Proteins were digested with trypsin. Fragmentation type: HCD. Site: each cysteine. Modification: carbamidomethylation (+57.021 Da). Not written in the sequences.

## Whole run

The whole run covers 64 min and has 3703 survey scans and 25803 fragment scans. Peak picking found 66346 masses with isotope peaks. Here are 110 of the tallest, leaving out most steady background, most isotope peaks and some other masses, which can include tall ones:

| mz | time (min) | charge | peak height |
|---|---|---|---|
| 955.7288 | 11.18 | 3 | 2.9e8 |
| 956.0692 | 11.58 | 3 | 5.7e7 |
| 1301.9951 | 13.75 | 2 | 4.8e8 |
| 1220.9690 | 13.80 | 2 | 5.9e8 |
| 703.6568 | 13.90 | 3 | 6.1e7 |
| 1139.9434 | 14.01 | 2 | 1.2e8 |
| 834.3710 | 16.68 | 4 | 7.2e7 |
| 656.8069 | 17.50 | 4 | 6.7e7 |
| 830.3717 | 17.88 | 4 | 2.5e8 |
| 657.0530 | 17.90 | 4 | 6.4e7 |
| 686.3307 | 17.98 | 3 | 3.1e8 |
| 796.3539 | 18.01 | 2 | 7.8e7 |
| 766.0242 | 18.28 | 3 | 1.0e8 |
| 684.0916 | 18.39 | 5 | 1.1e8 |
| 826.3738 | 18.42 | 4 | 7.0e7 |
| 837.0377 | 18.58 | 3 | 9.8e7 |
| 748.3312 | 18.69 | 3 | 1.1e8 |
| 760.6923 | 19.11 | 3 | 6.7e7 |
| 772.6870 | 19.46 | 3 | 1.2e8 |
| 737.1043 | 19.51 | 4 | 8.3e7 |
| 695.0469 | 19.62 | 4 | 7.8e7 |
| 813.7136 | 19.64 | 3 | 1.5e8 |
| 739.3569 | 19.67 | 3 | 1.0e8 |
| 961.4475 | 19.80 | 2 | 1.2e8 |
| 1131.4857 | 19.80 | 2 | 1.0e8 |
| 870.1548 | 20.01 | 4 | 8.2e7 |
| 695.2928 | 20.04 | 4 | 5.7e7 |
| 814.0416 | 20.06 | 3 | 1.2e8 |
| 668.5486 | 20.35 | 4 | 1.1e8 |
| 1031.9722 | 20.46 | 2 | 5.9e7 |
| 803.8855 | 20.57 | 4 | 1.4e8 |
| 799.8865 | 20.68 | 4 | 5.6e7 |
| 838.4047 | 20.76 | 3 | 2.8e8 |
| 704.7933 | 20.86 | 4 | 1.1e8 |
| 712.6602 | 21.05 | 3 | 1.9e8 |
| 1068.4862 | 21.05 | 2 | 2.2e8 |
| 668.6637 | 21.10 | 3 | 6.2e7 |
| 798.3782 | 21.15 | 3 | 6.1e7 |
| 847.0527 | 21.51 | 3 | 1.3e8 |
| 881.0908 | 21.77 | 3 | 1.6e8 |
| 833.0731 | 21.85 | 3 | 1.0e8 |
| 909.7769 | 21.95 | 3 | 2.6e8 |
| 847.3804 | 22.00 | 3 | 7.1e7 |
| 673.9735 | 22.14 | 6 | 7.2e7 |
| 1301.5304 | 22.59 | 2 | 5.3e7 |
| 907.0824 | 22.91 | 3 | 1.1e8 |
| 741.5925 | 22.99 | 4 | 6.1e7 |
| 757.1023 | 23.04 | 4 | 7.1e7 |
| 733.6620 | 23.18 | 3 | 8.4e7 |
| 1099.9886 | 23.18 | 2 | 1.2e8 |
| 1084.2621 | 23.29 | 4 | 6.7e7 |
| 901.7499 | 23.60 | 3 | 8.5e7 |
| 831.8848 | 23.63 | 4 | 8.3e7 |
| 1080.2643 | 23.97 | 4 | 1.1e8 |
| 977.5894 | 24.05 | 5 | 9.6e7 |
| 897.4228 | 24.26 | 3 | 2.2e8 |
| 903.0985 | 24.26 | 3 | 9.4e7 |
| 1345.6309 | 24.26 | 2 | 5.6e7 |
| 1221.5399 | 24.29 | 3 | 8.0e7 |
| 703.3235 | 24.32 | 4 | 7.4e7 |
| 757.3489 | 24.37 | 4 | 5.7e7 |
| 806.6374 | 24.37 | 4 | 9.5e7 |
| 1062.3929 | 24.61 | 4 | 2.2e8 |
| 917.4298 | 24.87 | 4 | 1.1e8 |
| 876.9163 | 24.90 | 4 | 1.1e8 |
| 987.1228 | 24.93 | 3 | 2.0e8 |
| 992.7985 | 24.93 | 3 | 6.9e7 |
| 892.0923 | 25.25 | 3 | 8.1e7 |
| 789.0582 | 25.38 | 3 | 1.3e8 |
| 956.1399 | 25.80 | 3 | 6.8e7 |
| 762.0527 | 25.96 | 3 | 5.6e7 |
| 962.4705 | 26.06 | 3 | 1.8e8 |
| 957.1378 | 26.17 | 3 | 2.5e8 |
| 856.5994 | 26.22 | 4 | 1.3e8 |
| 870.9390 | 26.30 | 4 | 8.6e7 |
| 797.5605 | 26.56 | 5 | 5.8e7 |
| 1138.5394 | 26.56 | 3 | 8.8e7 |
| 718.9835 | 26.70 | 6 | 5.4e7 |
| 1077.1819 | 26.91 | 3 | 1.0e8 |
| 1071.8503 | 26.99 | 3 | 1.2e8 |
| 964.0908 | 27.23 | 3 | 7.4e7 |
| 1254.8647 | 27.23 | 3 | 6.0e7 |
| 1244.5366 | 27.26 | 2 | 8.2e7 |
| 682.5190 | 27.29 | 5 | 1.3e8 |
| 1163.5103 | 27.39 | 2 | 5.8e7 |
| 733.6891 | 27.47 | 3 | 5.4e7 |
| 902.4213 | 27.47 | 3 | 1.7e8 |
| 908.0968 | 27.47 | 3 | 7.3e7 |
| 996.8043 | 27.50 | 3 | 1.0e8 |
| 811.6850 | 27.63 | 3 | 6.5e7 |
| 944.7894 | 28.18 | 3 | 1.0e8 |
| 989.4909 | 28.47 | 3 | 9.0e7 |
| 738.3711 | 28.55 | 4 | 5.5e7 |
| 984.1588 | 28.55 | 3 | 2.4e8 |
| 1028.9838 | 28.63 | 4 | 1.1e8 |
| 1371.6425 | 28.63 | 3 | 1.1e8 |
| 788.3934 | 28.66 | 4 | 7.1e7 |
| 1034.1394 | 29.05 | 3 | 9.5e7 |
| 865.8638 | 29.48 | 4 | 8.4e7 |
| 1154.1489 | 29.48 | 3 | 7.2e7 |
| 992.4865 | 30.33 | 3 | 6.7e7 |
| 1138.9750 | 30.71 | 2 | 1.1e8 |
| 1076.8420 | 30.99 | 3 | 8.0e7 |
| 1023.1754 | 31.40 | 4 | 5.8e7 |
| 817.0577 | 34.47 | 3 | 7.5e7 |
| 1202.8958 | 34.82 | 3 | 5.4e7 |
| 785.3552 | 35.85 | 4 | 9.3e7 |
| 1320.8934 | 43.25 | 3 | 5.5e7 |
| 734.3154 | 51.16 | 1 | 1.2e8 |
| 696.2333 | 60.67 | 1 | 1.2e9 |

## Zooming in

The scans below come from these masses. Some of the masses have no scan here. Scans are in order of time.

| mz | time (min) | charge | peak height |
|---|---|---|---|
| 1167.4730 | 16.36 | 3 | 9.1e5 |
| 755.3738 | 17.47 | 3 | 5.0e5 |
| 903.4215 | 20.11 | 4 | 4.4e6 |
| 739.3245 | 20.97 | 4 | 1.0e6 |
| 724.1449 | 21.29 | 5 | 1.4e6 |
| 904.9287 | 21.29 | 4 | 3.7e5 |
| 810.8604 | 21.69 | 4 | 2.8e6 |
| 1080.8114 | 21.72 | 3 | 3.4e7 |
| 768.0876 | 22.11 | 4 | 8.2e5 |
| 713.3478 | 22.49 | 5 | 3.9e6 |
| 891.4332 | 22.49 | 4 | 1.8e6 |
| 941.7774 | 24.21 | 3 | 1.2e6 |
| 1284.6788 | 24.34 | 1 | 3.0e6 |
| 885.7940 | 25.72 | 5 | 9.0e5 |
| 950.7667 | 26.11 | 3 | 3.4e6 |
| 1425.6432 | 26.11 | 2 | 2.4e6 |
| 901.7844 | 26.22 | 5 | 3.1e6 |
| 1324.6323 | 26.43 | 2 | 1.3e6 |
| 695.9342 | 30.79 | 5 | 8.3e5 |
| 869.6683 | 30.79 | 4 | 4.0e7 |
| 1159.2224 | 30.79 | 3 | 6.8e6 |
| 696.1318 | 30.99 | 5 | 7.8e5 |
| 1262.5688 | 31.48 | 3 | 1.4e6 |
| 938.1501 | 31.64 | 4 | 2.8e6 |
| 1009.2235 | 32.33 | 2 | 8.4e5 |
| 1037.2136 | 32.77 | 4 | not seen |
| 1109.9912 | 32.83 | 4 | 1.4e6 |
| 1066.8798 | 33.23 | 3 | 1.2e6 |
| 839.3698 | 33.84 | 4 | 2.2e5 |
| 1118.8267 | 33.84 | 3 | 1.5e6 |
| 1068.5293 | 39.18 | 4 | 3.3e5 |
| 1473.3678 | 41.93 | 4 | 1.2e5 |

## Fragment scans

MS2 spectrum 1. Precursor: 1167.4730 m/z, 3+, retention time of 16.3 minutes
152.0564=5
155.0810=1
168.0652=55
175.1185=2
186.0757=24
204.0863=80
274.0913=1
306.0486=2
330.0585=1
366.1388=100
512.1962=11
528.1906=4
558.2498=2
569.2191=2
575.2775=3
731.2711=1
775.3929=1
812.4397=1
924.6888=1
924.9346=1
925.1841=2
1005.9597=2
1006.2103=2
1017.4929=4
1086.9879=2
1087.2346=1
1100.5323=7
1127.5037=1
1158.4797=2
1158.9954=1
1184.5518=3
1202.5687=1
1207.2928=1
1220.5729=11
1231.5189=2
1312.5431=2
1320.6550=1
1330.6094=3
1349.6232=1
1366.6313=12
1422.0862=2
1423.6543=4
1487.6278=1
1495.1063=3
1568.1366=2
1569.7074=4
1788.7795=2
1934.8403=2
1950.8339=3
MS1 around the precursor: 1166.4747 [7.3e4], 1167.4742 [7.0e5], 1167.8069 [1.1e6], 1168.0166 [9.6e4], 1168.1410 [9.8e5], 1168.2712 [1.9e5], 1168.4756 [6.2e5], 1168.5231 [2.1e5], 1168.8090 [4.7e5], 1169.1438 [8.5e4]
Annotation: [(175.1185, "y1"), (575.2775, "y5"), (775.3929, "y7"), (558.2498, "y5-NH3"), (168.0652, "ox HexNAc-2H2O"), (186.0757, "ox HexNAc-H2O"), (204.0863, "ox HexNAc"), (366.1388, "ox HexHexNAc"), (512.1962, "ox HexHexNAcFuc"), (528.1906, "ox Hex2HexNAc"), (1017.4929, "Y0"), (1220.5729, "Y1"), (1366.6313, "Y1+Fuc"), (1423.6543, "Y2"), (1569.7074, "Y2+Fuc")]
Leading candidate: NQSLPSSER with an N-glycan of about 2483 Da, composition not settled
Estimated confidence: 0.90

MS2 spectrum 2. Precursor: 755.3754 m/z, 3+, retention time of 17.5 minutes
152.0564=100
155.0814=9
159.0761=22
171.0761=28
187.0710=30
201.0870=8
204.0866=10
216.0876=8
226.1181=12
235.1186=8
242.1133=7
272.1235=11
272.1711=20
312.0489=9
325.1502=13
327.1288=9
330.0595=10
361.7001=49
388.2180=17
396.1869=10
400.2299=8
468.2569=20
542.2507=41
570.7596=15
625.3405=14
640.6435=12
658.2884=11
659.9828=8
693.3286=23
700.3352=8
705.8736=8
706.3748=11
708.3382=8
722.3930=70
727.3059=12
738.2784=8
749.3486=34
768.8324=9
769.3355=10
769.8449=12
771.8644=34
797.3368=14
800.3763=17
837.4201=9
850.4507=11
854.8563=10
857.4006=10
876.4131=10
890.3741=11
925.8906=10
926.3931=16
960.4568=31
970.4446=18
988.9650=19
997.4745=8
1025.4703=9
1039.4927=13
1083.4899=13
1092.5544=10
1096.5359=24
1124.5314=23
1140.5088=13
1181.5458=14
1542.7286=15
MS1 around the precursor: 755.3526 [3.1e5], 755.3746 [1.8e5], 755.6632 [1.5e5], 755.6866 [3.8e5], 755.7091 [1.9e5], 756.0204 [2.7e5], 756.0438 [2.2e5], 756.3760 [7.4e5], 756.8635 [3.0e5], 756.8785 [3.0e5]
Annotation: [(272.1711, "y2"), (400.2299, "y3"), (625.3405, "y5"), (722.3930, "y6"), (361.7001, "y6++"), (850.4507, "y7"), (1092.5544, "y10"), (700.3352, "b10"), (1542.7286, "b20"), (771.8644, "b20++"), (226.1181, "b3-NH3")]
Leading candidate: KGGGAASGGGVASSGAGGQQPPQQPR
Estimated confidence: 0.90

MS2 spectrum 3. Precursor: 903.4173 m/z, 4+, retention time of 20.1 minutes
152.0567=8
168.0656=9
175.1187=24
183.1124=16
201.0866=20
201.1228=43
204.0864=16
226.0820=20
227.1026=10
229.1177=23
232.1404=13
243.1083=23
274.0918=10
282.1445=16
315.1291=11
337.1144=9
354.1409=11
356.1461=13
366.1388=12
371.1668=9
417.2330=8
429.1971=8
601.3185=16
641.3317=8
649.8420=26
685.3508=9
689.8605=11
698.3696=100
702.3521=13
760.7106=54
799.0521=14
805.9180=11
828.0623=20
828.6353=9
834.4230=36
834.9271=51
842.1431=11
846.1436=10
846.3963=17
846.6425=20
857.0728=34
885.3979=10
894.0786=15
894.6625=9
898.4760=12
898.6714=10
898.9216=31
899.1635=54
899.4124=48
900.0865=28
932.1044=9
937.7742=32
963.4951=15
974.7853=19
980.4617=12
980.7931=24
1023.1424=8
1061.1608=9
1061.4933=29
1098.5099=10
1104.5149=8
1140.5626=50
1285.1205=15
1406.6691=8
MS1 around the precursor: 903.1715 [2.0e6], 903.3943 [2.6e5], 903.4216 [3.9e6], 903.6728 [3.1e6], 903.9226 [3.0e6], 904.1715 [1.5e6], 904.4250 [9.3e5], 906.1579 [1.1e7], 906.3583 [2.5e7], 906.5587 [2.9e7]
Annotation: [(175.1187, "y1"), (417.2330, "y7++"), (601.3185, "y11++"), (649.8420, "y12++"), (698.3696, "y13++"), (805.9180, "y15++"), (834.4230, "y16++"), (898.4760, "y17++"), (685.3508, "y19+++"), (1140.5626, "y21++"), (760.7106, "y21+++"), (799.0521, "y22+++"), (828.0623, "y23+++"), (1285.1205, "y24++"), (857.0728, "y24+++"), (1406.6691, "y26++"), (980.7931, "y27+++"), (1061.4933, "y29+++"), (1104.5149, "y30+++"), (828.6353, "y30++++"), (229.1177, "b2"), (429.1971, "b4"), (641.3317, "y12-NH3++"), (689.8605, "y13-NH3++"), (282.1445, "b3-H2O"), (201.1228, "a2"), (898.9216, "p-H2O++++"), (899.1635, "p-NH3++++"), (201.0866, "int AE"), (227.1026, "int PE"), (243.1083, "int NQ"), (315.1291, "int AEN"), (356.1461, "int PEE"), (371.1668, "int NQQ"), (834.9271, "y16++ 13C"), (899.4124, "p-NH3++++ 13C")]
Leading candidate: EVAENQQN[+0.9840]QSSDPEEEKGSQPPPAAESQSSLRR
Estimated confidence: 0.50
Alternative assignments: EVAEN[+0.9840]QQNQSSDPEEEKGSQPPPAAESQSSLRR (0.30); EVAENQQNQ[+0.9840]SSDPEEEKGSQPPPAAESQSSLRR (0.05)
The peaks do not settle the modification site.

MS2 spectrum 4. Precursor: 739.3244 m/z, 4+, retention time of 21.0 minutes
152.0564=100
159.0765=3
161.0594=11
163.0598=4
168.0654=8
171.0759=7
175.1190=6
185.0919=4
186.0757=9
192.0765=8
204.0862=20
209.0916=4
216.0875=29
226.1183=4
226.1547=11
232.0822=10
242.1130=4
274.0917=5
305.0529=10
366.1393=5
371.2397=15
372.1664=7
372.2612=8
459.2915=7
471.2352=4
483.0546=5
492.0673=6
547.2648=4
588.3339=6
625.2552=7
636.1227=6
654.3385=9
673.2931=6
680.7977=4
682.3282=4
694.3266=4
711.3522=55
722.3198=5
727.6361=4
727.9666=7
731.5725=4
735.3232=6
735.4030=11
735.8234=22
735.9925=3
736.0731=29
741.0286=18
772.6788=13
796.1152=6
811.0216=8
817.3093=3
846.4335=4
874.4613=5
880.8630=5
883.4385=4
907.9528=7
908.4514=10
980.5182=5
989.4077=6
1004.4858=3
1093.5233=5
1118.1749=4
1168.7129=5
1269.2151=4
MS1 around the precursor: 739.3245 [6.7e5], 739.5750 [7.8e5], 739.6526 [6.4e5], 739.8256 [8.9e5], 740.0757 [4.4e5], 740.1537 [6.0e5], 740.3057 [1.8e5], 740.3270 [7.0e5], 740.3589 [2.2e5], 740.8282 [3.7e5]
Annotation: [(372.2612, "y3"), (459.2915, "y4"), (588.3339, "y5"), (735.4030, "y6"), (1093.5233, "y9"), (547.2648, "y9++"), (680.7977, "y24++++"), (372.1664, "b3"), (471.2352, "b4"), (673.2931, "b6"), (880.8630, "b16++"), (846.4335, "y7-NH3")]
Leading candidate: FSHVDSPNSECKGEDATDDQFESPKK
Estimated confidence: 0.90

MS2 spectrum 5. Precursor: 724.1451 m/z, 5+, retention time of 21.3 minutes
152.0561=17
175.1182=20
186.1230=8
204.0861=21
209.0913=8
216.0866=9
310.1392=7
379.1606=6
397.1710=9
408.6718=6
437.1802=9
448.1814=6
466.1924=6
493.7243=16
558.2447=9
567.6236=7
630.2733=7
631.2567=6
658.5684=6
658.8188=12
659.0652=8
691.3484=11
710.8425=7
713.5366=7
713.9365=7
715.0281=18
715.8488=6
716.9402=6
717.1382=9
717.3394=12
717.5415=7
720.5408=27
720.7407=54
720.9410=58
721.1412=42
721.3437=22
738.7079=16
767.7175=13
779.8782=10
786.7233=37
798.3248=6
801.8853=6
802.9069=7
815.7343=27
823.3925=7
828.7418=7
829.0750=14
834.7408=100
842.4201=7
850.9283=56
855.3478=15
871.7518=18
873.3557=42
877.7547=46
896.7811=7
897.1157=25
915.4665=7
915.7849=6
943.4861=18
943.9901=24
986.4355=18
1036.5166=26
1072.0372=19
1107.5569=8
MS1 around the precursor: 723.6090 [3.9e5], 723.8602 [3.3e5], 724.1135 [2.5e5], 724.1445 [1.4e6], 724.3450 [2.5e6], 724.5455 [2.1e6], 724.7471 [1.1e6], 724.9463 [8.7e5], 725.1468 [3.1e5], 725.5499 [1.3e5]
Annotation: [(175.1182, "y1"), (850.9283, "y14++"), (567.6236, "y14+++"), (943.4861, "y16++"), (1036.5166, "y18++"), (691.3484, "y18+++"), (1072.0372, "y19++"), (715.0281, "y19+++"), (1107.5569, "y20++"), (738.7079, "y20+++"), (767.7175, "y21+++"), (786.7233, "y22+++"), (815.7343, "y23+++"), (834.7408, "y24+++"), (877.7547, "y25+++"), (631.2567, "b6"), (873.3557, "b9"), (986.4355, "b10"), (842.4201, "y14-NH3++"), (209.0913, "b2-H2O"), (310.1392, "b3-H2O"), (397.1710, "b4-H2O"), (798.3248, "b8-H2O"), (855.3478, "b9-H2O"), (720.5408, "p-H2O^5"), (720.7407, "p-NH3^5"), (186.1230, "int GK"), (630.2733, "int PTSSEQ"), (720.9410, "p-NH3^5 13C"), (721.1412, "p-NH3^5 13C2"), (721.3437, "p-NH3^5 13C3"), (943.9901, "y16++ 13C")]
Leading candidate: EPTSSEQGGLEGSGSAAGEGKPALSEEERQEQTKR
Estimated confidence: 0.90

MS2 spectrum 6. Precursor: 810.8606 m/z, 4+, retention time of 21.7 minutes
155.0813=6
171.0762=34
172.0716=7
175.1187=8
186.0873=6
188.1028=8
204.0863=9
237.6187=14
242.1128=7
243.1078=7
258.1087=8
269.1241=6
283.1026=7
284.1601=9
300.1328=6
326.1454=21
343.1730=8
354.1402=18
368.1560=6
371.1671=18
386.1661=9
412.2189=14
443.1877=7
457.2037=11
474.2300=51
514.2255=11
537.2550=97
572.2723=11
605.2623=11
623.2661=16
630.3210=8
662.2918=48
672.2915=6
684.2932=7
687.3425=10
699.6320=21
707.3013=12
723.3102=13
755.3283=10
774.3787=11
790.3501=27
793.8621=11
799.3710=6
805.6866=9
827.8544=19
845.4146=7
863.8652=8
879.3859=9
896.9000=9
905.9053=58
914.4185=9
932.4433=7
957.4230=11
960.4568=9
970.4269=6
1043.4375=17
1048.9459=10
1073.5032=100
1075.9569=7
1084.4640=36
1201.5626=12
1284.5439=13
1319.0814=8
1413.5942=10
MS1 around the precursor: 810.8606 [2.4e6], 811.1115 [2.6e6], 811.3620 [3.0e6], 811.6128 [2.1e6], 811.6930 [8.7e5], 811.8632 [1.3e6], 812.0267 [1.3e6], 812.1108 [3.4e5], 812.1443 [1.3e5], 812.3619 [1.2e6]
Annotation: [(175.1187, "y1"), (474.2300, "y4"), (237.6187, "y4++"), (662.2918, "y6"), (790.3501, "y7"), (960.4568, "y9"), (957.4230, "y31+++"), (243.1078, "b3"), (300.1328, "b4"), (371.1671, "b5"), (343.1730, "y3-H2O"), (457.2037, "y4-NH3"), (283.1026, "b4-NH3"), (354.1402, "b5-NH3"), (269.1241, "int PGN")]
Leading candidate: GANGAPGNDGAKGDAGAPGAPGS[+79.9663]QGAPGLQGMP[+15.9949]GER
Estimated confidence: 0.90

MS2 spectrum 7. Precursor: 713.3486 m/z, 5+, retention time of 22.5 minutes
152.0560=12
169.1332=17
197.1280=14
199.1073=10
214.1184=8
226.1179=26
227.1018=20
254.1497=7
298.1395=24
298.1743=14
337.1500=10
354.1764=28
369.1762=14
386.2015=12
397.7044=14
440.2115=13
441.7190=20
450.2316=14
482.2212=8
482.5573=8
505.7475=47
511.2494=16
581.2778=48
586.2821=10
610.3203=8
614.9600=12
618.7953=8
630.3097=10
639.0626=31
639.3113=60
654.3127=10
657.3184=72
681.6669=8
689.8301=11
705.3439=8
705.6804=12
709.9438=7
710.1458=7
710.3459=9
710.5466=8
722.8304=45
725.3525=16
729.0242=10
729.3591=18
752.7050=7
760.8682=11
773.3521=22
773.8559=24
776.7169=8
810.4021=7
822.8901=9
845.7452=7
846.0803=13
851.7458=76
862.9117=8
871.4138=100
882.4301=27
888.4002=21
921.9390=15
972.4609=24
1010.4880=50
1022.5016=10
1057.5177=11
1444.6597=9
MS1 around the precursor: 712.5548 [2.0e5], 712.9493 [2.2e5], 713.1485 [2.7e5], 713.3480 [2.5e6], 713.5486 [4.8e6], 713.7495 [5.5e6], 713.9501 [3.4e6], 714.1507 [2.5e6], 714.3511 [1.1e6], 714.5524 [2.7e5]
Annotation: [(888.4002, "y8"), (1444.6597, "y14"), (722.8304, "y14++"), (482.2212, "y14+++"), (773.3521, "y15++"), (822.8901, "y16++"), (871.4138, "y17++"), (581.2778, "y17+++"), (921.9390, "y18++"), (614.9600, "y18+++"), (972.4609, "y19++"), (681.6669, "y20+++"), (1057.5177, "y21++"), (705.3439, "y21+++"), (729.0242, "y22+++"), (752.7050, "y23+++"), (851.7458, "y26+++"), (586.2821, "b5"), (657.3184, "b6"), (882.4301, "b8"), (441.7190, "b8++"), (1010.4880, "b9"), (505.7475, "b9++"), (618.7953, "b11++"), (654.3127, "b12++"), (689.8301, "b13++"), (725.3525, "b14++"), (760.8682, "b15++"), (810.4021, "b16++"), (440.2115, "b4-NH3"), (639.3113, "b6-H2O"), (369.1762, "b7-NH3++"), (709.9438, "p-NH3^5"), (169.1332, "int PV-CO"), (197.1280, "int PV"), (199.1073, "int TP"), (214.1184, "int AAA"), (226.1179, "int PQ"), (227.1018, "int PE"), (298.1395, "int EAP"), (298.1743, "int TPV"), (354.1764, "int PQQ"), (511.2494, "int PEAAAA"), (482.5573, "y14+++ 13C"), (705.6804, "y21+++ 13C"), (710.1458, "p-NH3^5 13C"), (710.3459, "p-NH3^5 13C2"), (710.5466, "p-NH3^5 13C3"), (729.3591, "y22+++ 13C"), (773.8559, "y15++ 13C")]
Leading candidate: KAQEEAPQQPEAAAAVTTPVTPAGHGHPEANSNEK
Estimated confidence: 0.90

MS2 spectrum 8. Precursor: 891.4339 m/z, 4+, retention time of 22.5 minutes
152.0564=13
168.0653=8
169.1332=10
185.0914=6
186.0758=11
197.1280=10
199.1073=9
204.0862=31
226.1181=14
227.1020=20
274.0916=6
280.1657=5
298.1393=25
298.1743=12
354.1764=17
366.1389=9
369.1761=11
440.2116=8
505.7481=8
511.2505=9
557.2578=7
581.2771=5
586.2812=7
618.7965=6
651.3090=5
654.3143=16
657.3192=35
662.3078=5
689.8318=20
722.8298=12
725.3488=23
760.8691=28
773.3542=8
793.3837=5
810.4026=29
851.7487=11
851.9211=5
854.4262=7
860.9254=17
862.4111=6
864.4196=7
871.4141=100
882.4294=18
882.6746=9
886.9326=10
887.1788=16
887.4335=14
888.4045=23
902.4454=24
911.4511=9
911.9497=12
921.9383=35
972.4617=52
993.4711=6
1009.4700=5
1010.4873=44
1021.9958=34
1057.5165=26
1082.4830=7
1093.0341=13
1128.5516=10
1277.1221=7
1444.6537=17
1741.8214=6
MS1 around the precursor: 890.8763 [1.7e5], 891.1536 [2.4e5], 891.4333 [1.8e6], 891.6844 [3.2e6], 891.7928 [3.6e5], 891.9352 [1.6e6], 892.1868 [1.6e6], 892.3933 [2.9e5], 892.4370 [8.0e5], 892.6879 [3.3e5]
The same neutral mass as scan 7, in a different charge state and at about the same time. Shared peaks include that scan's y14++, y15++, y17++, y17+++, y18++, y19++, y21++ and y26+++.
Annotation: [(662.3078, "y6"), (888.4045, "y8"), (1082.4830, "y10"), (1444.6537, "y14"), (722.8298, "y14++"), (773.3542, "y15++"), (1741.8214, "y17"), (871.4141, "y17++"), (581.2771, "y17+++"), (921.9383, "y18++"), (972.4617, "y19++"), (1021.9958, "y20++"), (1057.5165, "y21++"), (1093.0341, "y22++"), (1128.5516, "y23++"), (1277.1221, "y26++"), (851.7487, "y26+++"), (586.2812, "b5"), (657.3192, "b6"), (882.4294, "b8"), (1010.4873, "b9"), (505.7481, "b9++"), (618.7965, "b11++"), (654.3143, "b12++"), (689.8318, "b13++"), (725.3488, "b14++"), (760.8691, "b15++"), (810.4026, "b16++"), (860.9254, "b17++"), (911.4511, "b18++"), (862.4111, "y17-H2O++"), (440.2116, "b4-NH3"), (369.1761, "b7-NH3++"), (864.4196, "b8-H2O"), (851.9211, "b17-H2O++"), (902.4454, "b18-H2O++"), (886.9326, "p-H2O++++"), (887.1788, "p-NH3++++"), (169.1332, "int PV-CO"), (197.1280, "int PV"), (199.1073, "int TP"), (226.1181, "int PQ"), (227.1020, "int PE"), (280.1657, "int TPV-H2O"), (298.1393, "int EAP"), (298.1743, "int TPV"), (354.1764, "int PQQ"), (511.2505, "int PEAAAA"), (557.2578, "int PAGHGH"), (651.3090, "int PQQPEA"), (887.4335, "p-NH3++++ 13C"), (911.9497, "b18++ 13C")]
Leading candidate: KAQEEAPQQPEAAAAVTTPVTPAGHGHPEANSNEK
Estimated confidence: 0.99

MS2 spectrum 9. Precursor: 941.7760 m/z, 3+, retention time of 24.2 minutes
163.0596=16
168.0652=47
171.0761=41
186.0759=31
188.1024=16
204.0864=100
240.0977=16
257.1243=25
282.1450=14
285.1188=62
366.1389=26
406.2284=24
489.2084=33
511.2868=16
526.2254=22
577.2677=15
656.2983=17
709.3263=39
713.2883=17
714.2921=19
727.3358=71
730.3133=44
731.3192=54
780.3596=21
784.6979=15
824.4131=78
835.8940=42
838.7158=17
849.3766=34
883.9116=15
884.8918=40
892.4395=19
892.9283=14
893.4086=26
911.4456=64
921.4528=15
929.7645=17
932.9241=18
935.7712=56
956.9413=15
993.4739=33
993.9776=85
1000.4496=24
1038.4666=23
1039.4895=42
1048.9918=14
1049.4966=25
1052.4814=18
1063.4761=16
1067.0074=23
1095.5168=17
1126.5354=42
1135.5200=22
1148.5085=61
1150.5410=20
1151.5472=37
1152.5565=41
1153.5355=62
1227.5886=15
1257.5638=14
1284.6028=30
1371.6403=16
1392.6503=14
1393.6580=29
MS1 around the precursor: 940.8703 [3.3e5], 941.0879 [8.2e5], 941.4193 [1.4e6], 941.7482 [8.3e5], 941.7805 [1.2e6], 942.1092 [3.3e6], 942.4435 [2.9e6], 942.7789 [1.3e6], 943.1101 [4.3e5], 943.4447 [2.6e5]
Annotation: [(406.2284, "y4"), (824.4131, "y8"), (911.4456, "y9"), (1126.5354, "y11"), (1227.5886, "y12"), (1284.6028, "y13"), (1371.6403, "y14"), (835.8940, "y17++"), (656.2983, "b7"), (727.3358, "b8"), (1052.4814, "b11"), (1153.5355, "b12"), (577.2677, "b12++"), (956.9413, "b20++"), (1000.4496, "b21++"), (709.3263, "b8-H2O"), (1135.5200, "b12-H2O"), (883.9116, "b19-H2O++"), (935.7712, "p-H2O+++")]
Leading candidate: ATGSTHTAPPMTPTTSGTSQSPSSFSTAK
Estimated confidence: 0.99

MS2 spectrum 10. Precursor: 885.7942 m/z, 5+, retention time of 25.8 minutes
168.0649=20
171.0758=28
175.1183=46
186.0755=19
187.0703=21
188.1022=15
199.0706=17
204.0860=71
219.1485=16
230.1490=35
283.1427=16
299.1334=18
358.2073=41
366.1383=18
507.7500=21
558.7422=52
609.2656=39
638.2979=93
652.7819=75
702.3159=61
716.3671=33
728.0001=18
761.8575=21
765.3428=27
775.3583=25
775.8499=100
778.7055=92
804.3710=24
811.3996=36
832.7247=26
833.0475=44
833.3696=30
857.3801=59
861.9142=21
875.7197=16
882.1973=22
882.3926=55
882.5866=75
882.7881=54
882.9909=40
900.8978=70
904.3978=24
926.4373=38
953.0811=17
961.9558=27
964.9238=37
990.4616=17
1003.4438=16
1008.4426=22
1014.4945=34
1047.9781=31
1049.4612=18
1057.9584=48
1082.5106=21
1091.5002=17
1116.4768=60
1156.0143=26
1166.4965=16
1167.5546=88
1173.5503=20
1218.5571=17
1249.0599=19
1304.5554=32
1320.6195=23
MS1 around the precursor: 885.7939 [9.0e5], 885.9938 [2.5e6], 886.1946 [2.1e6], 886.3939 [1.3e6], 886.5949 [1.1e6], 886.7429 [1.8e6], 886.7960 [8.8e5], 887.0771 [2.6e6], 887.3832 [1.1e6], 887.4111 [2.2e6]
Annotation: [(175.1183, "y1"), (638.2979, "y6"), (775.3583, "y7"), (904.3978, "y8"), (1116.4768, "y10"), (558.7422, "y10++"), (609.2656, "y11++"), (1304.5554, "y12"), (652.7819, "y12++"), (702.3159, "y13++"), (775.8499, "y14++"), (857.3801, "y15++"), (900.8978, "y16++"), (964.9238, "y17++"), (1057.9584, "y19++"), (230.1490, "b2"), (358.2073, "b3"), (761.8575, "b13++"), (861.9142, "b15++"), (926.4373, "b16++"), (961.9558, "b17++"), (990.4616, "b18++"), (1047.9781, "b19++"), (1091.5002, "b20++"), (728.0001, "b20+++"), (1156.0143, "b21++"), (875.7197, "b24+++"), (882.3926, "p-NH3^5"), (187.0703, "int EG"), (882.5866, "p-NH3^5 13C"), (882.7881, "p-NH3^5 13C2"), (882.9909, "p-NH3^5 13C3")]
Leading candidate: TKQPQENTTHVEEVTEAGDSEGEQSYFVSTPDEHPGGHDR
Estimated confidence: 0.99

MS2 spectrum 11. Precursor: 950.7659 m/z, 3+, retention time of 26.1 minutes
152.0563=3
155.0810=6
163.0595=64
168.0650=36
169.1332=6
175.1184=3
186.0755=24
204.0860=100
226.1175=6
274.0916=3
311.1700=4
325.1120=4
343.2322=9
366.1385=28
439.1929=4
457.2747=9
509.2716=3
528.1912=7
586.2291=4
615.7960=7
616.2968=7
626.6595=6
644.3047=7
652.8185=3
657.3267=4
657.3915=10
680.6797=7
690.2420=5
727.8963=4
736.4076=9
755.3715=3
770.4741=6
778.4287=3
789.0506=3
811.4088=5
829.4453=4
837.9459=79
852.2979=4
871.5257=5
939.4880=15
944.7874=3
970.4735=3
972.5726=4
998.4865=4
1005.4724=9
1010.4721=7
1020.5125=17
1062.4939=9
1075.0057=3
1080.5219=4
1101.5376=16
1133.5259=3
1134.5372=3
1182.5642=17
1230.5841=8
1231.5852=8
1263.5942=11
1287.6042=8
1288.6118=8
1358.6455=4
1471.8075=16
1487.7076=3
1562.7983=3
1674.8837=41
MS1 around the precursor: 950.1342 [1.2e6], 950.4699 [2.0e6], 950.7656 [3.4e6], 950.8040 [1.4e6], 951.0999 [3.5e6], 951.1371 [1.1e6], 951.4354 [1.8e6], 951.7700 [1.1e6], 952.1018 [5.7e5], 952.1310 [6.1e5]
Annotation: [(343.2322, "y3"), (457.2747, "y4"), (657.3915, "y6"), (770.4741, "y7"), (871.5257, "y8"), (972.5726, "y9"), (311.1700, "b3-H2O"), (168.0650, "ox HexNAc-2H2O"), (186.0755, "ox HexNAc-H2O"), (204.0860, "ox HexNAc"), (366.1385, "ox HexHexNAc"), (528.1912, "ox Hex2HexNAc"), (626.6595, "Y2+++"), (680.6797, "Y3+++"), (736.4076, "Y0++"), (837.9459, "Y1++"), (939.4880, "Y2++"), (1020.5125, "Y3++"), (1101.5376, "Y4++"), (1182.5642, "Y5++"), (1471.8075, "Y0"), (1674.8837, "Y1")]
Leading candidate: LSQGN[+1378.4757]TTLSINPVK
Estimated confidence: 0.90

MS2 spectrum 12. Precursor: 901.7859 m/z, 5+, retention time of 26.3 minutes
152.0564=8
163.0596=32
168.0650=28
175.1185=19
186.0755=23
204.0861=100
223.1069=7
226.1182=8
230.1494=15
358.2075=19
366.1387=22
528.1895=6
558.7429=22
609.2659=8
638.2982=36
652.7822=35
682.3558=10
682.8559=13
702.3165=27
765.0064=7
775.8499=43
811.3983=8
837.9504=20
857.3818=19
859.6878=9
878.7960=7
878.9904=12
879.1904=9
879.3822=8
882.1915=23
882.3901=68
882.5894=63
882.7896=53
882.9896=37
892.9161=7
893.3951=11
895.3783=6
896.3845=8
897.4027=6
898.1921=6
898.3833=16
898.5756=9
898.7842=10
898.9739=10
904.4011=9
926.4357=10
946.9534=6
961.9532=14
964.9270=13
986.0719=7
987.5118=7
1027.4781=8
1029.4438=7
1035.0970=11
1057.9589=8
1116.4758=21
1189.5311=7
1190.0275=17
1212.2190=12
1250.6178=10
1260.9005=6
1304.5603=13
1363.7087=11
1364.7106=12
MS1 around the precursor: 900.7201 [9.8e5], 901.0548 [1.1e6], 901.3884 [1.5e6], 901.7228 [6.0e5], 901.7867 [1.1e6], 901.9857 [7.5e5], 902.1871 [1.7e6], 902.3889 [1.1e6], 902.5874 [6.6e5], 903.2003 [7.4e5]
Compared with scan 10, this peptide measures about 79.96 Da heavier. The peaks in common include that scan's y11++, y12, y12++, y13++, y14++, y15++, y17++ and y19++.
Annotation: [(175.1185, "y1"), (638.2982, "y6"), (904.4011, "y8"), (1116.4758, "y10"), (558.7429, "y10++"), (609.2659, "y11++"), (1304.5603, "y12"), (652.7822, "y12++"), (702.3165, "y13++"), (775.8499, "y14++"), (857.3818, "y15++"), (964.9270, "y17++"), (1029.4438, "y18++"), (1057.9589, "y19++"), (230.1494, "b2"), (358.2075, "b3"), (811.3983, "b14++"), (926.4357, "b16++"), (961.9532, "b17++"), (859.6878, "b23+++"), (882.1915, "p-H3PO4^5"), (898.3833, "p-NH3^5"), (882.3901, "p-H3PO4^5 13C"), (882.5894, "p-H3PO4^5 13C2"), (882.7896, "p-H3PO4^5 13C3")]
Leading candidate: TKQPQENTTHVEEVTEAGDS[+79.9663]EGEQSYFVSTPDEHPGGHDR
Estimated confidence: 0.80

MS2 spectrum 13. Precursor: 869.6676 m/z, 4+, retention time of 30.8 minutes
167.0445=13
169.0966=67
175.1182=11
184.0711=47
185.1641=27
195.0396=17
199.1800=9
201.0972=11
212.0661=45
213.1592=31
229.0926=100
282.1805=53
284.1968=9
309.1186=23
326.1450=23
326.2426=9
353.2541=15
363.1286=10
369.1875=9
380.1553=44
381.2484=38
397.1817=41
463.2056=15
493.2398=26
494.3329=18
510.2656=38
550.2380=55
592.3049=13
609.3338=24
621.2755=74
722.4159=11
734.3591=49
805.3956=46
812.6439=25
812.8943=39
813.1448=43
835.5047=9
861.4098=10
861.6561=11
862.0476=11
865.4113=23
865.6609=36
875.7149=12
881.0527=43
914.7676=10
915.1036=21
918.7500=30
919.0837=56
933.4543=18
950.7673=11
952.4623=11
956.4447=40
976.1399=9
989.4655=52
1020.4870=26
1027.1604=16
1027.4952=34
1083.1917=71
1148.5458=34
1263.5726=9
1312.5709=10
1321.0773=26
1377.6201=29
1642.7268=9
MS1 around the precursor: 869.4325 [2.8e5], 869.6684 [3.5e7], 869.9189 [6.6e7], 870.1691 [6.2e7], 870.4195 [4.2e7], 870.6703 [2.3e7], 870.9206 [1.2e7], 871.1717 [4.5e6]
Annotation: [(175.1182, "y1"), (463.2056, "y3"), (550.2380, "y4"), (621.2755, "y5"), (734.3591, "y6"), (805.3956, "y7"), (933.4543, "y8"), (1020.4870, "y9"), (1148.5458, "y11"), (1263.5726, "y12"), (1377.6201, "y13"), (1642.7268, "y15"), (862.0476, "y23+++"), (1321.0773, "y24++"), (881.0527, "y24+++"), (918.7500, "y25+++"), (956.4447, "y26+++"), (989.4655, "y27+++"), (1027.1604, "y28+++"), (1083.1917, "y30+++"), (812.6439, "y30++++"), (229.0926, "b2"), (326.1450, "b3"), (397.1817, "b4"), (510.2656, "b5"), (609.3338, "b6"), (722.4159, "b7"), (835.5047, "b8"), (914.7676, "b26+++"), (952.4623, "b27+++"), (976.1399, "b28+++"), (1312.5709, "y24-NH3++"), (212.0661, "b2-NH3"), (309.1186, "b3-NH3"), (380.1553, "b4-NH3"), (493.2398, "b5-NH3"), (592.3049, "b6-NH3"), (201.0972, "a2"), (369.1875, "a4"), (865.4113, "p-NH3++++"), (169.0966, "int PA"), (185.1641, "int IV-CO"), (213.1592, "int IV"), (282.1805, "int PAI"), (284.1968, "int AIV"), (326.2426, "int IVI"), (381.2484, "int PAIV"), (494.3329, "int PAIVI"), (812.8943, "y30++++ 13C"), (813.1448, "y30++++ 13C2"), (865.6609, "p-NH3++++ 13C"), (915.1036, "b26+++ 13C"), (919.0837, "y25+++ 13C"), (1027.4952, "y28+++ 13C")]
Leading candidate: NNPAIVIIGNNGQIHYDHQNDGASQALASCQR
Estimated confidence: 0.99

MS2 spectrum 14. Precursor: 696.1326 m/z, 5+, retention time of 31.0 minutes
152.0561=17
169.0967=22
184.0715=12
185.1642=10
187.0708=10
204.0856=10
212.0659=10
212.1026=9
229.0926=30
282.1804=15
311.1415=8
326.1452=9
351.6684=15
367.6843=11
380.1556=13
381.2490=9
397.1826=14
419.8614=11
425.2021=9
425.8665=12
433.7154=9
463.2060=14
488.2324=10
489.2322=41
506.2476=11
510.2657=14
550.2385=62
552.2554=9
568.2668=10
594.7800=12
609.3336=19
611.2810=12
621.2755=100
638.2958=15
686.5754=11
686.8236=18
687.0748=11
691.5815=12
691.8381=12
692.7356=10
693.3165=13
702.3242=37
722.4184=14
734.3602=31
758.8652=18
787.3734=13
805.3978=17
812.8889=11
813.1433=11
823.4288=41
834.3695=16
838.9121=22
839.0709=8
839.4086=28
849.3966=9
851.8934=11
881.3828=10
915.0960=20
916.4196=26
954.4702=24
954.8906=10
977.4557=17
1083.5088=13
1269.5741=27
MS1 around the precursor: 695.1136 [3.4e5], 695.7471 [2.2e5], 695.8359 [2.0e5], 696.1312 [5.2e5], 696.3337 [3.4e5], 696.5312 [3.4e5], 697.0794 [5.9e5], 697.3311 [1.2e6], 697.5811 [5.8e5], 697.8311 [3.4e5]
Against scan 13, the neutral mass is about 0.99 Da heavier. Shared peaks include that scan's b5, b6, b7, y3, y4, y5, y6 and y7. Shifted by that mass, divided by the ion's charge: scan 13's b26+++ to 915.0960, y24+++ to 881.3828, y30+++ to 1083.5088.
Annotation: [(463.2060, "y3"), (550.2385, "y4"), (621.2755, "y5"), (311.1415, "y5++"), (734.3602, "y6"), (367.6843, "y6++"), (805.3978, "y7"), (881.3828, "y24+++"), (1083.5088, "y30+++"), (229.0926, "b2"), (326.1452, "b3"), (397.1826, "b4"), (510.2657, "b5"), (609.3336, "b6"), (722.4184, "b7"), (915.0960, "b26+++"), (916.4196, "y8-NH3"), (212.0659, "b2-NH3"), (380.1556, "b4-NH3"), (169.0967, "int PA"), (212.1026, "int NP"), (282.1804, "int PAI"), (381.2490, "int PAIV")]
Leading candidate: NNPAIVIIGNN[+0.9840]GQIHYDHQNDGASQALASCQR
Estimated confidence: 0.60
Alternative assignments: NNPAIVIIGNNGQIHYDHQN[+0.9840]DGASQALASCQR (0.15); NNPAIVIIGN[+0.9840]NGQIHYDHQNDGASQALASCQR (0.10)
The peaks do not settle the modification site.

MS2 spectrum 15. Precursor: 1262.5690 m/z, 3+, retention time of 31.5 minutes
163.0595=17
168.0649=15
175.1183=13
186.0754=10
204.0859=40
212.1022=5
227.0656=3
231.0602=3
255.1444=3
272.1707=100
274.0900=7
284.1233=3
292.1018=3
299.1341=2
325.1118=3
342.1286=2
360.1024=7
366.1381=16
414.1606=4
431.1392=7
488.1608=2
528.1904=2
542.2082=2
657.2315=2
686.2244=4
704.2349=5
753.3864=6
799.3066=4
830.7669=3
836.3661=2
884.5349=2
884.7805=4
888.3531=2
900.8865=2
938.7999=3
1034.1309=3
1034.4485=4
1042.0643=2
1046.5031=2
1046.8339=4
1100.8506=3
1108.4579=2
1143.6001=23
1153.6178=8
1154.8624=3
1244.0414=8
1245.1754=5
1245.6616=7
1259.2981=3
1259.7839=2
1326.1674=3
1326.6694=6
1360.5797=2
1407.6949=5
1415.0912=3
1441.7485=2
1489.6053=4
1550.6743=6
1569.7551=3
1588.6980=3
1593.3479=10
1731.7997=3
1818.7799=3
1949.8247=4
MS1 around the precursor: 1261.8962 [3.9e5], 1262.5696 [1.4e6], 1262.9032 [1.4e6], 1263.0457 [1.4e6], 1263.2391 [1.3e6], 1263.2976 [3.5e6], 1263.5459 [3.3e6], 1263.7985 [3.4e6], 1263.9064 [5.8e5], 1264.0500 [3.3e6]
Annotation: [(175.1183, "y1"), (884.5349, "y8"), (1153.6178, "y11"), (1441.7485, "b13"), (168.0649, "ox HexNAc-2H2O"), (186.0754, "ox HexNAc-H2O"), (204.0859, "ox HexNAc"), (366.1381, "ox HexHexNAc"), (528.1904, "ox Hex2HexNAc"), (1042.0643, "Y0++"), (1143.6001, "Y1++"), (1326.1674, "Y3++"), (1326.6694, "Y3++ 13C")]
Leading candidate: TNITLVCKPGDLESAPVLR, glycosylated (about 1703 Da of glycan, composition uncertain)
Estimated confidence: 0.90

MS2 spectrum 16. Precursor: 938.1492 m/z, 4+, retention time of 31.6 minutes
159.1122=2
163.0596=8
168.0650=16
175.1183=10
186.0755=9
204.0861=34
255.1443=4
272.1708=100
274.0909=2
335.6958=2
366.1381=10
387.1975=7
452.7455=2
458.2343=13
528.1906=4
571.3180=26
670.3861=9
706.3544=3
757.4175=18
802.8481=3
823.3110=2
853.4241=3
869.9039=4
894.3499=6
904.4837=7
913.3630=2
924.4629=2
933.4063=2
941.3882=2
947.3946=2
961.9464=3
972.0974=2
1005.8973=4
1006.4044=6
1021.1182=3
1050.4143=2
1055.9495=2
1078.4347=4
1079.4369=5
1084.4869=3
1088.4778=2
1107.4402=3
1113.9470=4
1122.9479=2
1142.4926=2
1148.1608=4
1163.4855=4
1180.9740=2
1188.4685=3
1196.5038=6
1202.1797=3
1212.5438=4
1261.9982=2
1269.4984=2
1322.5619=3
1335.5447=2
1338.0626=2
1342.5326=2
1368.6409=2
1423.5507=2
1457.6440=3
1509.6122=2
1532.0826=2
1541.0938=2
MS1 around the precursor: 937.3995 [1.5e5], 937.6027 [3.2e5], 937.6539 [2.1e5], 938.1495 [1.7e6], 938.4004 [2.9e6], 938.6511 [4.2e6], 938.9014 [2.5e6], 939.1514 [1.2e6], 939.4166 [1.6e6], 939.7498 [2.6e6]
Annotation: [(175.1183, "y1"), (272.1708, "y2"), (387.1975, "y3"), (458.2343, "y4"), (571.3180, "y5"), (670.3861, "y6"), (335.6958, "y6++"), (757.4175, "y7"), (904.4837, "y8"), (452.7455, "y8++"), (255.1443, "y2-NH3"), (168.0650, "ox HexNAc-2H2O"), (186.0755, "ox HexNAc-H2O"), (204.0861, "ox HexNAc"), (366.1381, "ox HexHexNAc"), (528.1906, "ox Hex2HexNAc"), (972.0974, "Y1+++"), (1088.4778, "Y2+Fuc+++"), (1457.6440, "Y1++")]
Leading candidate: HNN[+1038.3751]DTQHIWESDSNEFSVIADPR
Estimated confidence: 0.90

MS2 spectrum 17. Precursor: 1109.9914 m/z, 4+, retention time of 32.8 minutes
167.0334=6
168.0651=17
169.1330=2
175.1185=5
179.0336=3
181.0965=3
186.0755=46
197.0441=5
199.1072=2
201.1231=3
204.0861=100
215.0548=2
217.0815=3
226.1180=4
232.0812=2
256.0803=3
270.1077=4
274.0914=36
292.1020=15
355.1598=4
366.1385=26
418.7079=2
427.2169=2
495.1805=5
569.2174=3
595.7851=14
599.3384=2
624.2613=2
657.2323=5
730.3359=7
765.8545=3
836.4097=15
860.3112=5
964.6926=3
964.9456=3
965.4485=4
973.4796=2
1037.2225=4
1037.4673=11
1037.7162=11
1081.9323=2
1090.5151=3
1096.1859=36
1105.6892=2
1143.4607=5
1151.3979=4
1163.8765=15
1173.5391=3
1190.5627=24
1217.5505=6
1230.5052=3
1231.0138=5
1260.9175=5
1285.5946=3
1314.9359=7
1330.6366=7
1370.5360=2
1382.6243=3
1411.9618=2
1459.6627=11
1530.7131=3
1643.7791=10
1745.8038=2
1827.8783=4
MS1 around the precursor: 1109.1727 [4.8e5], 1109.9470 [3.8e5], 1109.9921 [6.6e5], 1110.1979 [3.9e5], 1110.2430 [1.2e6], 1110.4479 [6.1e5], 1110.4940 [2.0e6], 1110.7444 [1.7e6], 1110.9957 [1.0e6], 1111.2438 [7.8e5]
Annotation: no ion series assigned
Leading candidate: none found

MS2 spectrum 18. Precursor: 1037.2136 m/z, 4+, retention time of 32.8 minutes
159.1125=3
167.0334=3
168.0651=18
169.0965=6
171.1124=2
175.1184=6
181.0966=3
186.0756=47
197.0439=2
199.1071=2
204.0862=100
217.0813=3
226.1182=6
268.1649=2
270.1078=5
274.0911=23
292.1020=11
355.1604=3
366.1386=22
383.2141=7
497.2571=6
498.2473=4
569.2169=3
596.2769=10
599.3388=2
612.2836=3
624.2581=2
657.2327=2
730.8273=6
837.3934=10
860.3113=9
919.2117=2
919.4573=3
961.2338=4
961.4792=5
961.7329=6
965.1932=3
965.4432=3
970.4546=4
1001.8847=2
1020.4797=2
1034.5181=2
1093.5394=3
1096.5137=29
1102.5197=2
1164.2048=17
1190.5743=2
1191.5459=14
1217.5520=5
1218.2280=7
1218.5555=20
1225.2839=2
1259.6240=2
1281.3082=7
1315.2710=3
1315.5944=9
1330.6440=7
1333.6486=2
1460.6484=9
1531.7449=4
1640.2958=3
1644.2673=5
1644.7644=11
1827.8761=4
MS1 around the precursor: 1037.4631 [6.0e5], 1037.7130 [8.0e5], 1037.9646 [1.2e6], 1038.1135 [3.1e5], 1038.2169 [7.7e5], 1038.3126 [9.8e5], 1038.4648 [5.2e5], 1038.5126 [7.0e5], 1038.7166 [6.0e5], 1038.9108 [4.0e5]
Annotation: no ion series assigned
Leading candidate: no confident match

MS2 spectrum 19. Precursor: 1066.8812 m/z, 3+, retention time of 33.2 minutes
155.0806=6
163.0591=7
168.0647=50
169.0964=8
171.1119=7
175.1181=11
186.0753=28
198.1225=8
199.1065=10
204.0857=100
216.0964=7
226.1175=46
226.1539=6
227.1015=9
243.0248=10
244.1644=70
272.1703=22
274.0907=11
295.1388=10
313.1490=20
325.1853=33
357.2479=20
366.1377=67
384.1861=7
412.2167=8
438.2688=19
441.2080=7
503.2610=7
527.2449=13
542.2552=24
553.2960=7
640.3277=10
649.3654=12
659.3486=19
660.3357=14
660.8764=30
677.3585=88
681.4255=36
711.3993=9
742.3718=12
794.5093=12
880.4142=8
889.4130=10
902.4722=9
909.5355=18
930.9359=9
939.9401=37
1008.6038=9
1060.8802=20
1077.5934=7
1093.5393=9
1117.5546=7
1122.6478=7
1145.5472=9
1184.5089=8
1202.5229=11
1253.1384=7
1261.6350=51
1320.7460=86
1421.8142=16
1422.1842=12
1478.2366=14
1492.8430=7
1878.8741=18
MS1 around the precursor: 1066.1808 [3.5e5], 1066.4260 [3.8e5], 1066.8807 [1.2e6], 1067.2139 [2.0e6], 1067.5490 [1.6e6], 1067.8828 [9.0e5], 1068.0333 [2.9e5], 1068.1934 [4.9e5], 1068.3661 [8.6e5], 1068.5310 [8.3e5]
Annotation: [(244.1644, "y2"), (357.2479, "y3"), (681.4255, "y6"), (794.5093, "y7"), (909.5355, "y8"), (1008.6038, "y9"), (1122.6478, "y10"), (1320.7460, "y12"), (660.8764, "y12++"), (711.3993, "y13++"), (1492.8430, "y14"), (1261.6350, "y24++"), (677.3585, "b6"), (902.4722, "b8"), (1117.5546, "b10"), (889.4130, "b17++"), (1878.8741, "b18"), (939.9401, "b18++"), (1145.5472, "b22++"), (1478.2366, "b28++"), (226.1539, "y2-H2O"), (659.3486, "b6-H2O"), (660.3357, "b6-NH3"), (880.4142, "b17-H2O++"), (930.9359, "b18-H2O++"), (649.3654, "a6"), (1060.8802, "p-H2O+++"), (171.1119, "int TP-CO"), (198.1225, "int PQ-CO"), (199.1065, "int TP"), (216.0964, "int QS"), (226.1175, "int PQ"), (295.1388, "int PQS-H2O"), (313.1490, "int PQS"), (325.1853, "int PQV"), (412.2167, "int NSIP"), (438.2688, "int LPQV"), (441.2080, "int PQSQ"), (527.2449, "int PTNVD"), (542.2552, "int PQSQT"), (640.3277, "int PTNVDL")]
Leading candidate: KFSNSIPQSQTGNSETATPTNVDLPQVIPK
Estimated confidence: 0.90

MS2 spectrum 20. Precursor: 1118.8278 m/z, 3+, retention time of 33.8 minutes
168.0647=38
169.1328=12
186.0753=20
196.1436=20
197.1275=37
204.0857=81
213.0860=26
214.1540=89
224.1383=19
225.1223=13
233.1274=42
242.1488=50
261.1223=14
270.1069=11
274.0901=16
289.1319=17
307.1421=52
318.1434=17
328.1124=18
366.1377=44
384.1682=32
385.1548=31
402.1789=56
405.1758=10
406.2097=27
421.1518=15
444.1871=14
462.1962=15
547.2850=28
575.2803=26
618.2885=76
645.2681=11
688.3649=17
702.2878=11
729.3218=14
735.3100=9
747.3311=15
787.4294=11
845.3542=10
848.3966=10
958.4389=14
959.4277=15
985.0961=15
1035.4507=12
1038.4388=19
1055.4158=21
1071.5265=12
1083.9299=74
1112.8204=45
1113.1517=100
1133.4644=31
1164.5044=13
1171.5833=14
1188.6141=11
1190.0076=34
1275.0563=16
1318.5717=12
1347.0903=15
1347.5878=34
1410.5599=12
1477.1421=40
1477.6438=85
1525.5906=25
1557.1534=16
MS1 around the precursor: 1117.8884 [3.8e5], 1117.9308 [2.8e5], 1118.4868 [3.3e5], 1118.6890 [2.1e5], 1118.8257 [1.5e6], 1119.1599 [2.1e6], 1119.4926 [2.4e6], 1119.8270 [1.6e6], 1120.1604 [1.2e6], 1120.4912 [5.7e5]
Annotation: [(307.1421, "y2"), (406.2097, "y3"), (261.1223, "y4++"), (618.2885, "y5"), (747.3311, "y6"), (1035.4507, "y8"), (1164.5044, "y9"), (1410.5599, "y11"), (1525.5906, "y12"), (1055.4158, "y18++"), (1083.9299, "y19++"), (1133.4644, "y20++"), (1190.0076, "y21++"), (1275.0563, "y23++"), (1318.5717, "y24++"), (1347.0903, "y25++"), (1477.1421, "y27++"), (985.0961, "y27+++"), (1557.1534, "y28++"), (1038.4388, "y28+++"), (242.1488, "b2"), (402.1789, "b3"), (1188.6141, "b11"), (289.1319, "y2-H2O"), (729.3218, "y6-H2O"), (224.1383, "b2-H2O"), (225.1223, "b2-NH3"), (384.1682, "b3-H2O"), (385.1548, "b3-NH3"), (645.2681, "b5-NH3"), (702.2878, "b6-NH3"), (845.3542, "b8-H2O"), (958.4389, "b9-H2O"), (959.4277, "b9-NH3"), (1071.5265, "b10-H2O"), (1171.5833, "b11-NH3"), (214.1540, "a2"), (1112.8204, "p-H2O+++"), (1113.1517, "p-NH3+++"), (213.0860, "int PD"), (270.1069, "int GPD"), (318.1434, "int PYG"), (328.1124, "int PDD"), (405.1758, "int PYGS"), (421.1518, "int CPY"), (462.1962, "int PYGSG"), (575.2803, "int PYGSGI"), (1347.5878, "y25++ 13C"), (1477.6438, "y27++ 13C")]
Leading candidate: QICPYGSGIIVGPDDSAVDMDECKEPDVCK
Estimated confidence: 0.99

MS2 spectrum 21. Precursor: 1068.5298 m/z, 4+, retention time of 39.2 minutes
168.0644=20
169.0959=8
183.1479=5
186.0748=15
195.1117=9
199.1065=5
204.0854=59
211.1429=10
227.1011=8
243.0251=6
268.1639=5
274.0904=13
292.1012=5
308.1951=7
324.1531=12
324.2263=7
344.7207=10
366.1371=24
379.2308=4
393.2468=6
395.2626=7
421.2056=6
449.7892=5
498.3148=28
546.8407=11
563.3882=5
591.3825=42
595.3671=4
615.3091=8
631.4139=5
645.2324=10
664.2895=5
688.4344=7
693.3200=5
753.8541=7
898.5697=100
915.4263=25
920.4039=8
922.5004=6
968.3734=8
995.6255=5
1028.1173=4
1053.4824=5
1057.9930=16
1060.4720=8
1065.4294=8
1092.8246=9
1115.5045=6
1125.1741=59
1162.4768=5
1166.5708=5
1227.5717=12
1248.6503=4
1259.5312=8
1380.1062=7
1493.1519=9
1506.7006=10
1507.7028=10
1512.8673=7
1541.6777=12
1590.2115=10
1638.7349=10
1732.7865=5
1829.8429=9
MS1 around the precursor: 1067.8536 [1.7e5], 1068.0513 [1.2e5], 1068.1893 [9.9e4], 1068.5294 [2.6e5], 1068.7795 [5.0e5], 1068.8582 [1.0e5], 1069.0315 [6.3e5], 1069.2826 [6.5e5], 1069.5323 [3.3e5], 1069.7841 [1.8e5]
Annotation: [(693.3200, "y5"), (1053.4824, "y9"), (1166.5708, "y10"), (1506.7006, "y13"), (753.8541, "y13++"), (1732.7865, "y15"), (1829.8429, "y16"), (915.4263, "y16++"), (1057.9930, "y19++"), (1115.5045, "y20++"), (1380.1062, "y25++"), (920.4039, "y25+++"), (1493.1519, "y27++"), (1541.6777, "y28++"), (1028.1173, "y28+++"), (1590.2115, "y29++"), (1060.4720, "y29+++"), (1638.7349, "y30++"), (1092.8246, "y30+++"), (1125.1741, "y31+++"), (1227.5717, "y34+++"), (169.0959, "b2"), (268.1639, "b3"), (591.3825, "b6"), (688.4344, "b7"), (898.5697, "b9"), (995.6255, "b10"), (1512.8673, "b15"), (563.3882, "a6"), (183.1479, "int PL-CO"), (195.1117, "int PP"), (199.1065, "int PT"), (211.1429, "int PL"), (227.1011, "int PE"), (308.1951, "int LPP"), (324.1531, "int PPE"), (324.2263, "int PLL"), (421.2056, "int PPPE"), (615.3091, "int PPPPPE"), (631.4139, "int PLLPPL"), (645.2324, "int PESSED"), (664.2895, "int PPEPQD"), (1507.7028, "y13 13C")]
Leading candidate: APVPLLPPLPPPPPEPESSEDPTSPPEPQDLSSSVCKEEK
Estimated confidence: 0.85
Alternative assignments: PAVPLLPPLPPPPPEPESSEDPTSPPEPQDLSSSVCKEEK (0.05)
The peaks leave doubt about the order of one residue pair.

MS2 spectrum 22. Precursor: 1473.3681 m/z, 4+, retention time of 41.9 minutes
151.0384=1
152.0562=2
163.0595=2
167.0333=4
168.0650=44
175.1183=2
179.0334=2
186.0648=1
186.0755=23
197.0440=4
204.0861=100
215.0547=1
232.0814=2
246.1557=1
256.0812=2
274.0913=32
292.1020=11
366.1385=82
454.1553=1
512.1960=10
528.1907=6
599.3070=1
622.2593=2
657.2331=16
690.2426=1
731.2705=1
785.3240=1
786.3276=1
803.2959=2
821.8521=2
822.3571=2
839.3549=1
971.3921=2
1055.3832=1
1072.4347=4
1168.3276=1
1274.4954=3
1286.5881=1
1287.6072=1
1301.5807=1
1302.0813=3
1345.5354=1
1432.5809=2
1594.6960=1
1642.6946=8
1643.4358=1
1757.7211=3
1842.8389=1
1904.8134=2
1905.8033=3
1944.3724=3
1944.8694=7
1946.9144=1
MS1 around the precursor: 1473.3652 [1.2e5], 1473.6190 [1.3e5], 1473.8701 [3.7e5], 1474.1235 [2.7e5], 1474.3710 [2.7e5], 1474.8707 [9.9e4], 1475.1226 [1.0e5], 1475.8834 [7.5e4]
Annotation: [(175.1183, "y1"), (246.1557, "y2"), (622.2593, "y5"), (785.3240, "y6"), (971.3921, "y8"), (1072.4347, "y9"), (1274.4954, "y11"), (1345.5354, "y12"), (1642.6946, "y15"), (821.8521, "y15++"), (1757.7211, "y16"), (1904.8134, "y17"), (1301.5807, "y24++"), (839.3549, "b8-NH3"), (168.0650, "ox HexNAc-2H2O"), (186.0755, "ox HexNAc-H2O"), (204.0861, "ox HexNAc"), (274.0913, "ox NeuAc-H2O"), (292.1020, "ox NeuAc"), (366.1385, "ox HexHexNAc"), (512.1960, "ox HexHexNAcFuc"), (528.1907, "ox Hex2HexNAc"), (657.2331, "ox HexHexNAcNeuAc"), (1842.8389, "Y0++"), (1944.3724, "Y1++"), (599.3070, "int PTTGEL"), (822.3571, "y15++ 13C"), (1302.0813, "y24++ 13C"), (1905.8033, "y17 13C"), (1944.8694, "Y1++ 13C")]
Leading candidate: AFSNSSYVLNPTTGELVFDPLSASDTGEYSCEAR with an N-glycan of about 2206 Da, composition not settled
Estimated confidence: 0.90

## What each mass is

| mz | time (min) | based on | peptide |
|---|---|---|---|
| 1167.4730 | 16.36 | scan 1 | NQSLPSSER carrying about 2483 Da of N-glycan of unsettled composition |
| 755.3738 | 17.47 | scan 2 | KGGGAASGGGVASSGAGGQQPPQQPR |
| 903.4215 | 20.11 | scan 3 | EVAENQQN[+0.9840]QSSDPEEEKGSQPPPAAESQSSLRR (site uncertain) |
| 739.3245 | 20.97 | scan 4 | FSHVDSPNSECKGEDATDDQFESPKK |
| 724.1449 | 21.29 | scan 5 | EPTSSEQGGLEGSGSAAGEGKPALSEEERQEQTKR |
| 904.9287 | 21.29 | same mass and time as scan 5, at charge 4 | EPTSSEQGGLEGSGSAAGEGKPALSEEERQEQTKR |
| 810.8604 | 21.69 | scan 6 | GANGAPGNDGAKGDAGAPGAPGS[+79.9663]QGAPGLQGMP[+15.9949]GER |
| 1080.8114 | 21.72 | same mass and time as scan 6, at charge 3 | GANGAPGNDGAKGDAGAPGAPGS[+79.9663]QGAPGLQGMP[+15.9949]GER |
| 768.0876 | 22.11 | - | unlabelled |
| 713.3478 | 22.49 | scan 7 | KAQEEAPQQPEAAAAVTTPVTPAGHGHPEANSNEK |
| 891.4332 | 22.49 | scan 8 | KAQEEAPQQPEAAAAVTTPVTPAGHGHPEANSNEK |
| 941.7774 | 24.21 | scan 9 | ATGSTHTAPPMTPTTSGTSQSPSSFSTAK |
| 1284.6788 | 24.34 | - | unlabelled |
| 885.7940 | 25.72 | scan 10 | TKQPQENTTHVEEVTEAGDSEGEQSYFVSTPDEHPGGHDR |
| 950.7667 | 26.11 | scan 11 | LSQGN[+1378.4757]TTLSINPVK |
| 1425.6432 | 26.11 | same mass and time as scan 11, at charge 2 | LSQGN[+1378.4757]TTLSINPVK |
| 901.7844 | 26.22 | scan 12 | TKQPQENTTHVEEVTEAGDS[+79.9663]EGEQSYFVSTPDEHPGGHDR (uncertain) |
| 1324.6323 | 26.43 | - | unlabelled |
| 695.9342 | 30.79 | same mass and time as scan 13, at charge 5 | NNPAIVIIGNNGQIHYDHQNDGASQALASCQR |
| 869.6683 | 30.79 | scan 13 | NNPAIVIIGNNGQIHYDHQNDGASQALASCQR |
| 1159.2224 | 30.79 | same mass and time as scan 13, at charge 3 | NNPAIVIIGNNGQIHYDHQNDGASQALASCQR |
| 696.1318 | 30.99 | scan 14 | NNPAIVIIGNN[+0.9840]GQIHYDHQNDGASQALASCQR (site uncertain) |
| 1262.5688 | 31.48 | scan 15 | TNITLVCKPGDLESAPVLR carrying about 1703 Da of N-glycan of unsettled composition |
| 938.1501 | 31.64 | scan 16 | HNN[+1038.3751]DTQHIWESDSNEFSVIADPR |
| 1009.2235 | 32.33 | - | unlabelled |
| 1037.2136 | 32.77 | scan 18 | unlabelled |
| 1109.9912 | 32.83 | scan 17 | unlabelled |
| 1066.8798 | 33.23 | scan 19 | KFSNSIPQSQTGNSETATPTNVDLPQVIPK |
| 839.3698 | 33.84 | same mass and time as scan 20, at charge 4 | QICPYGSGIIVGPDDSAVDMDECKEPDVCK |
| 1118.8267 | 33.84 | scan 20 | QICPYGSGIIVGPDDSAVDMDECKEPDVCK |
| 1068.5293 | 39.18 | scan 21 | APVPLLPPLPPPPPEPESSEDPTSPPEPQDLSSSVCKEEK |
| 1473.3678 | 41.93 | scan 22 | AFSNSSYVLNPTTGELVFDPLSASDTGEYSCEAR carrying about 2206 Da of N-glycan of unsettled composition |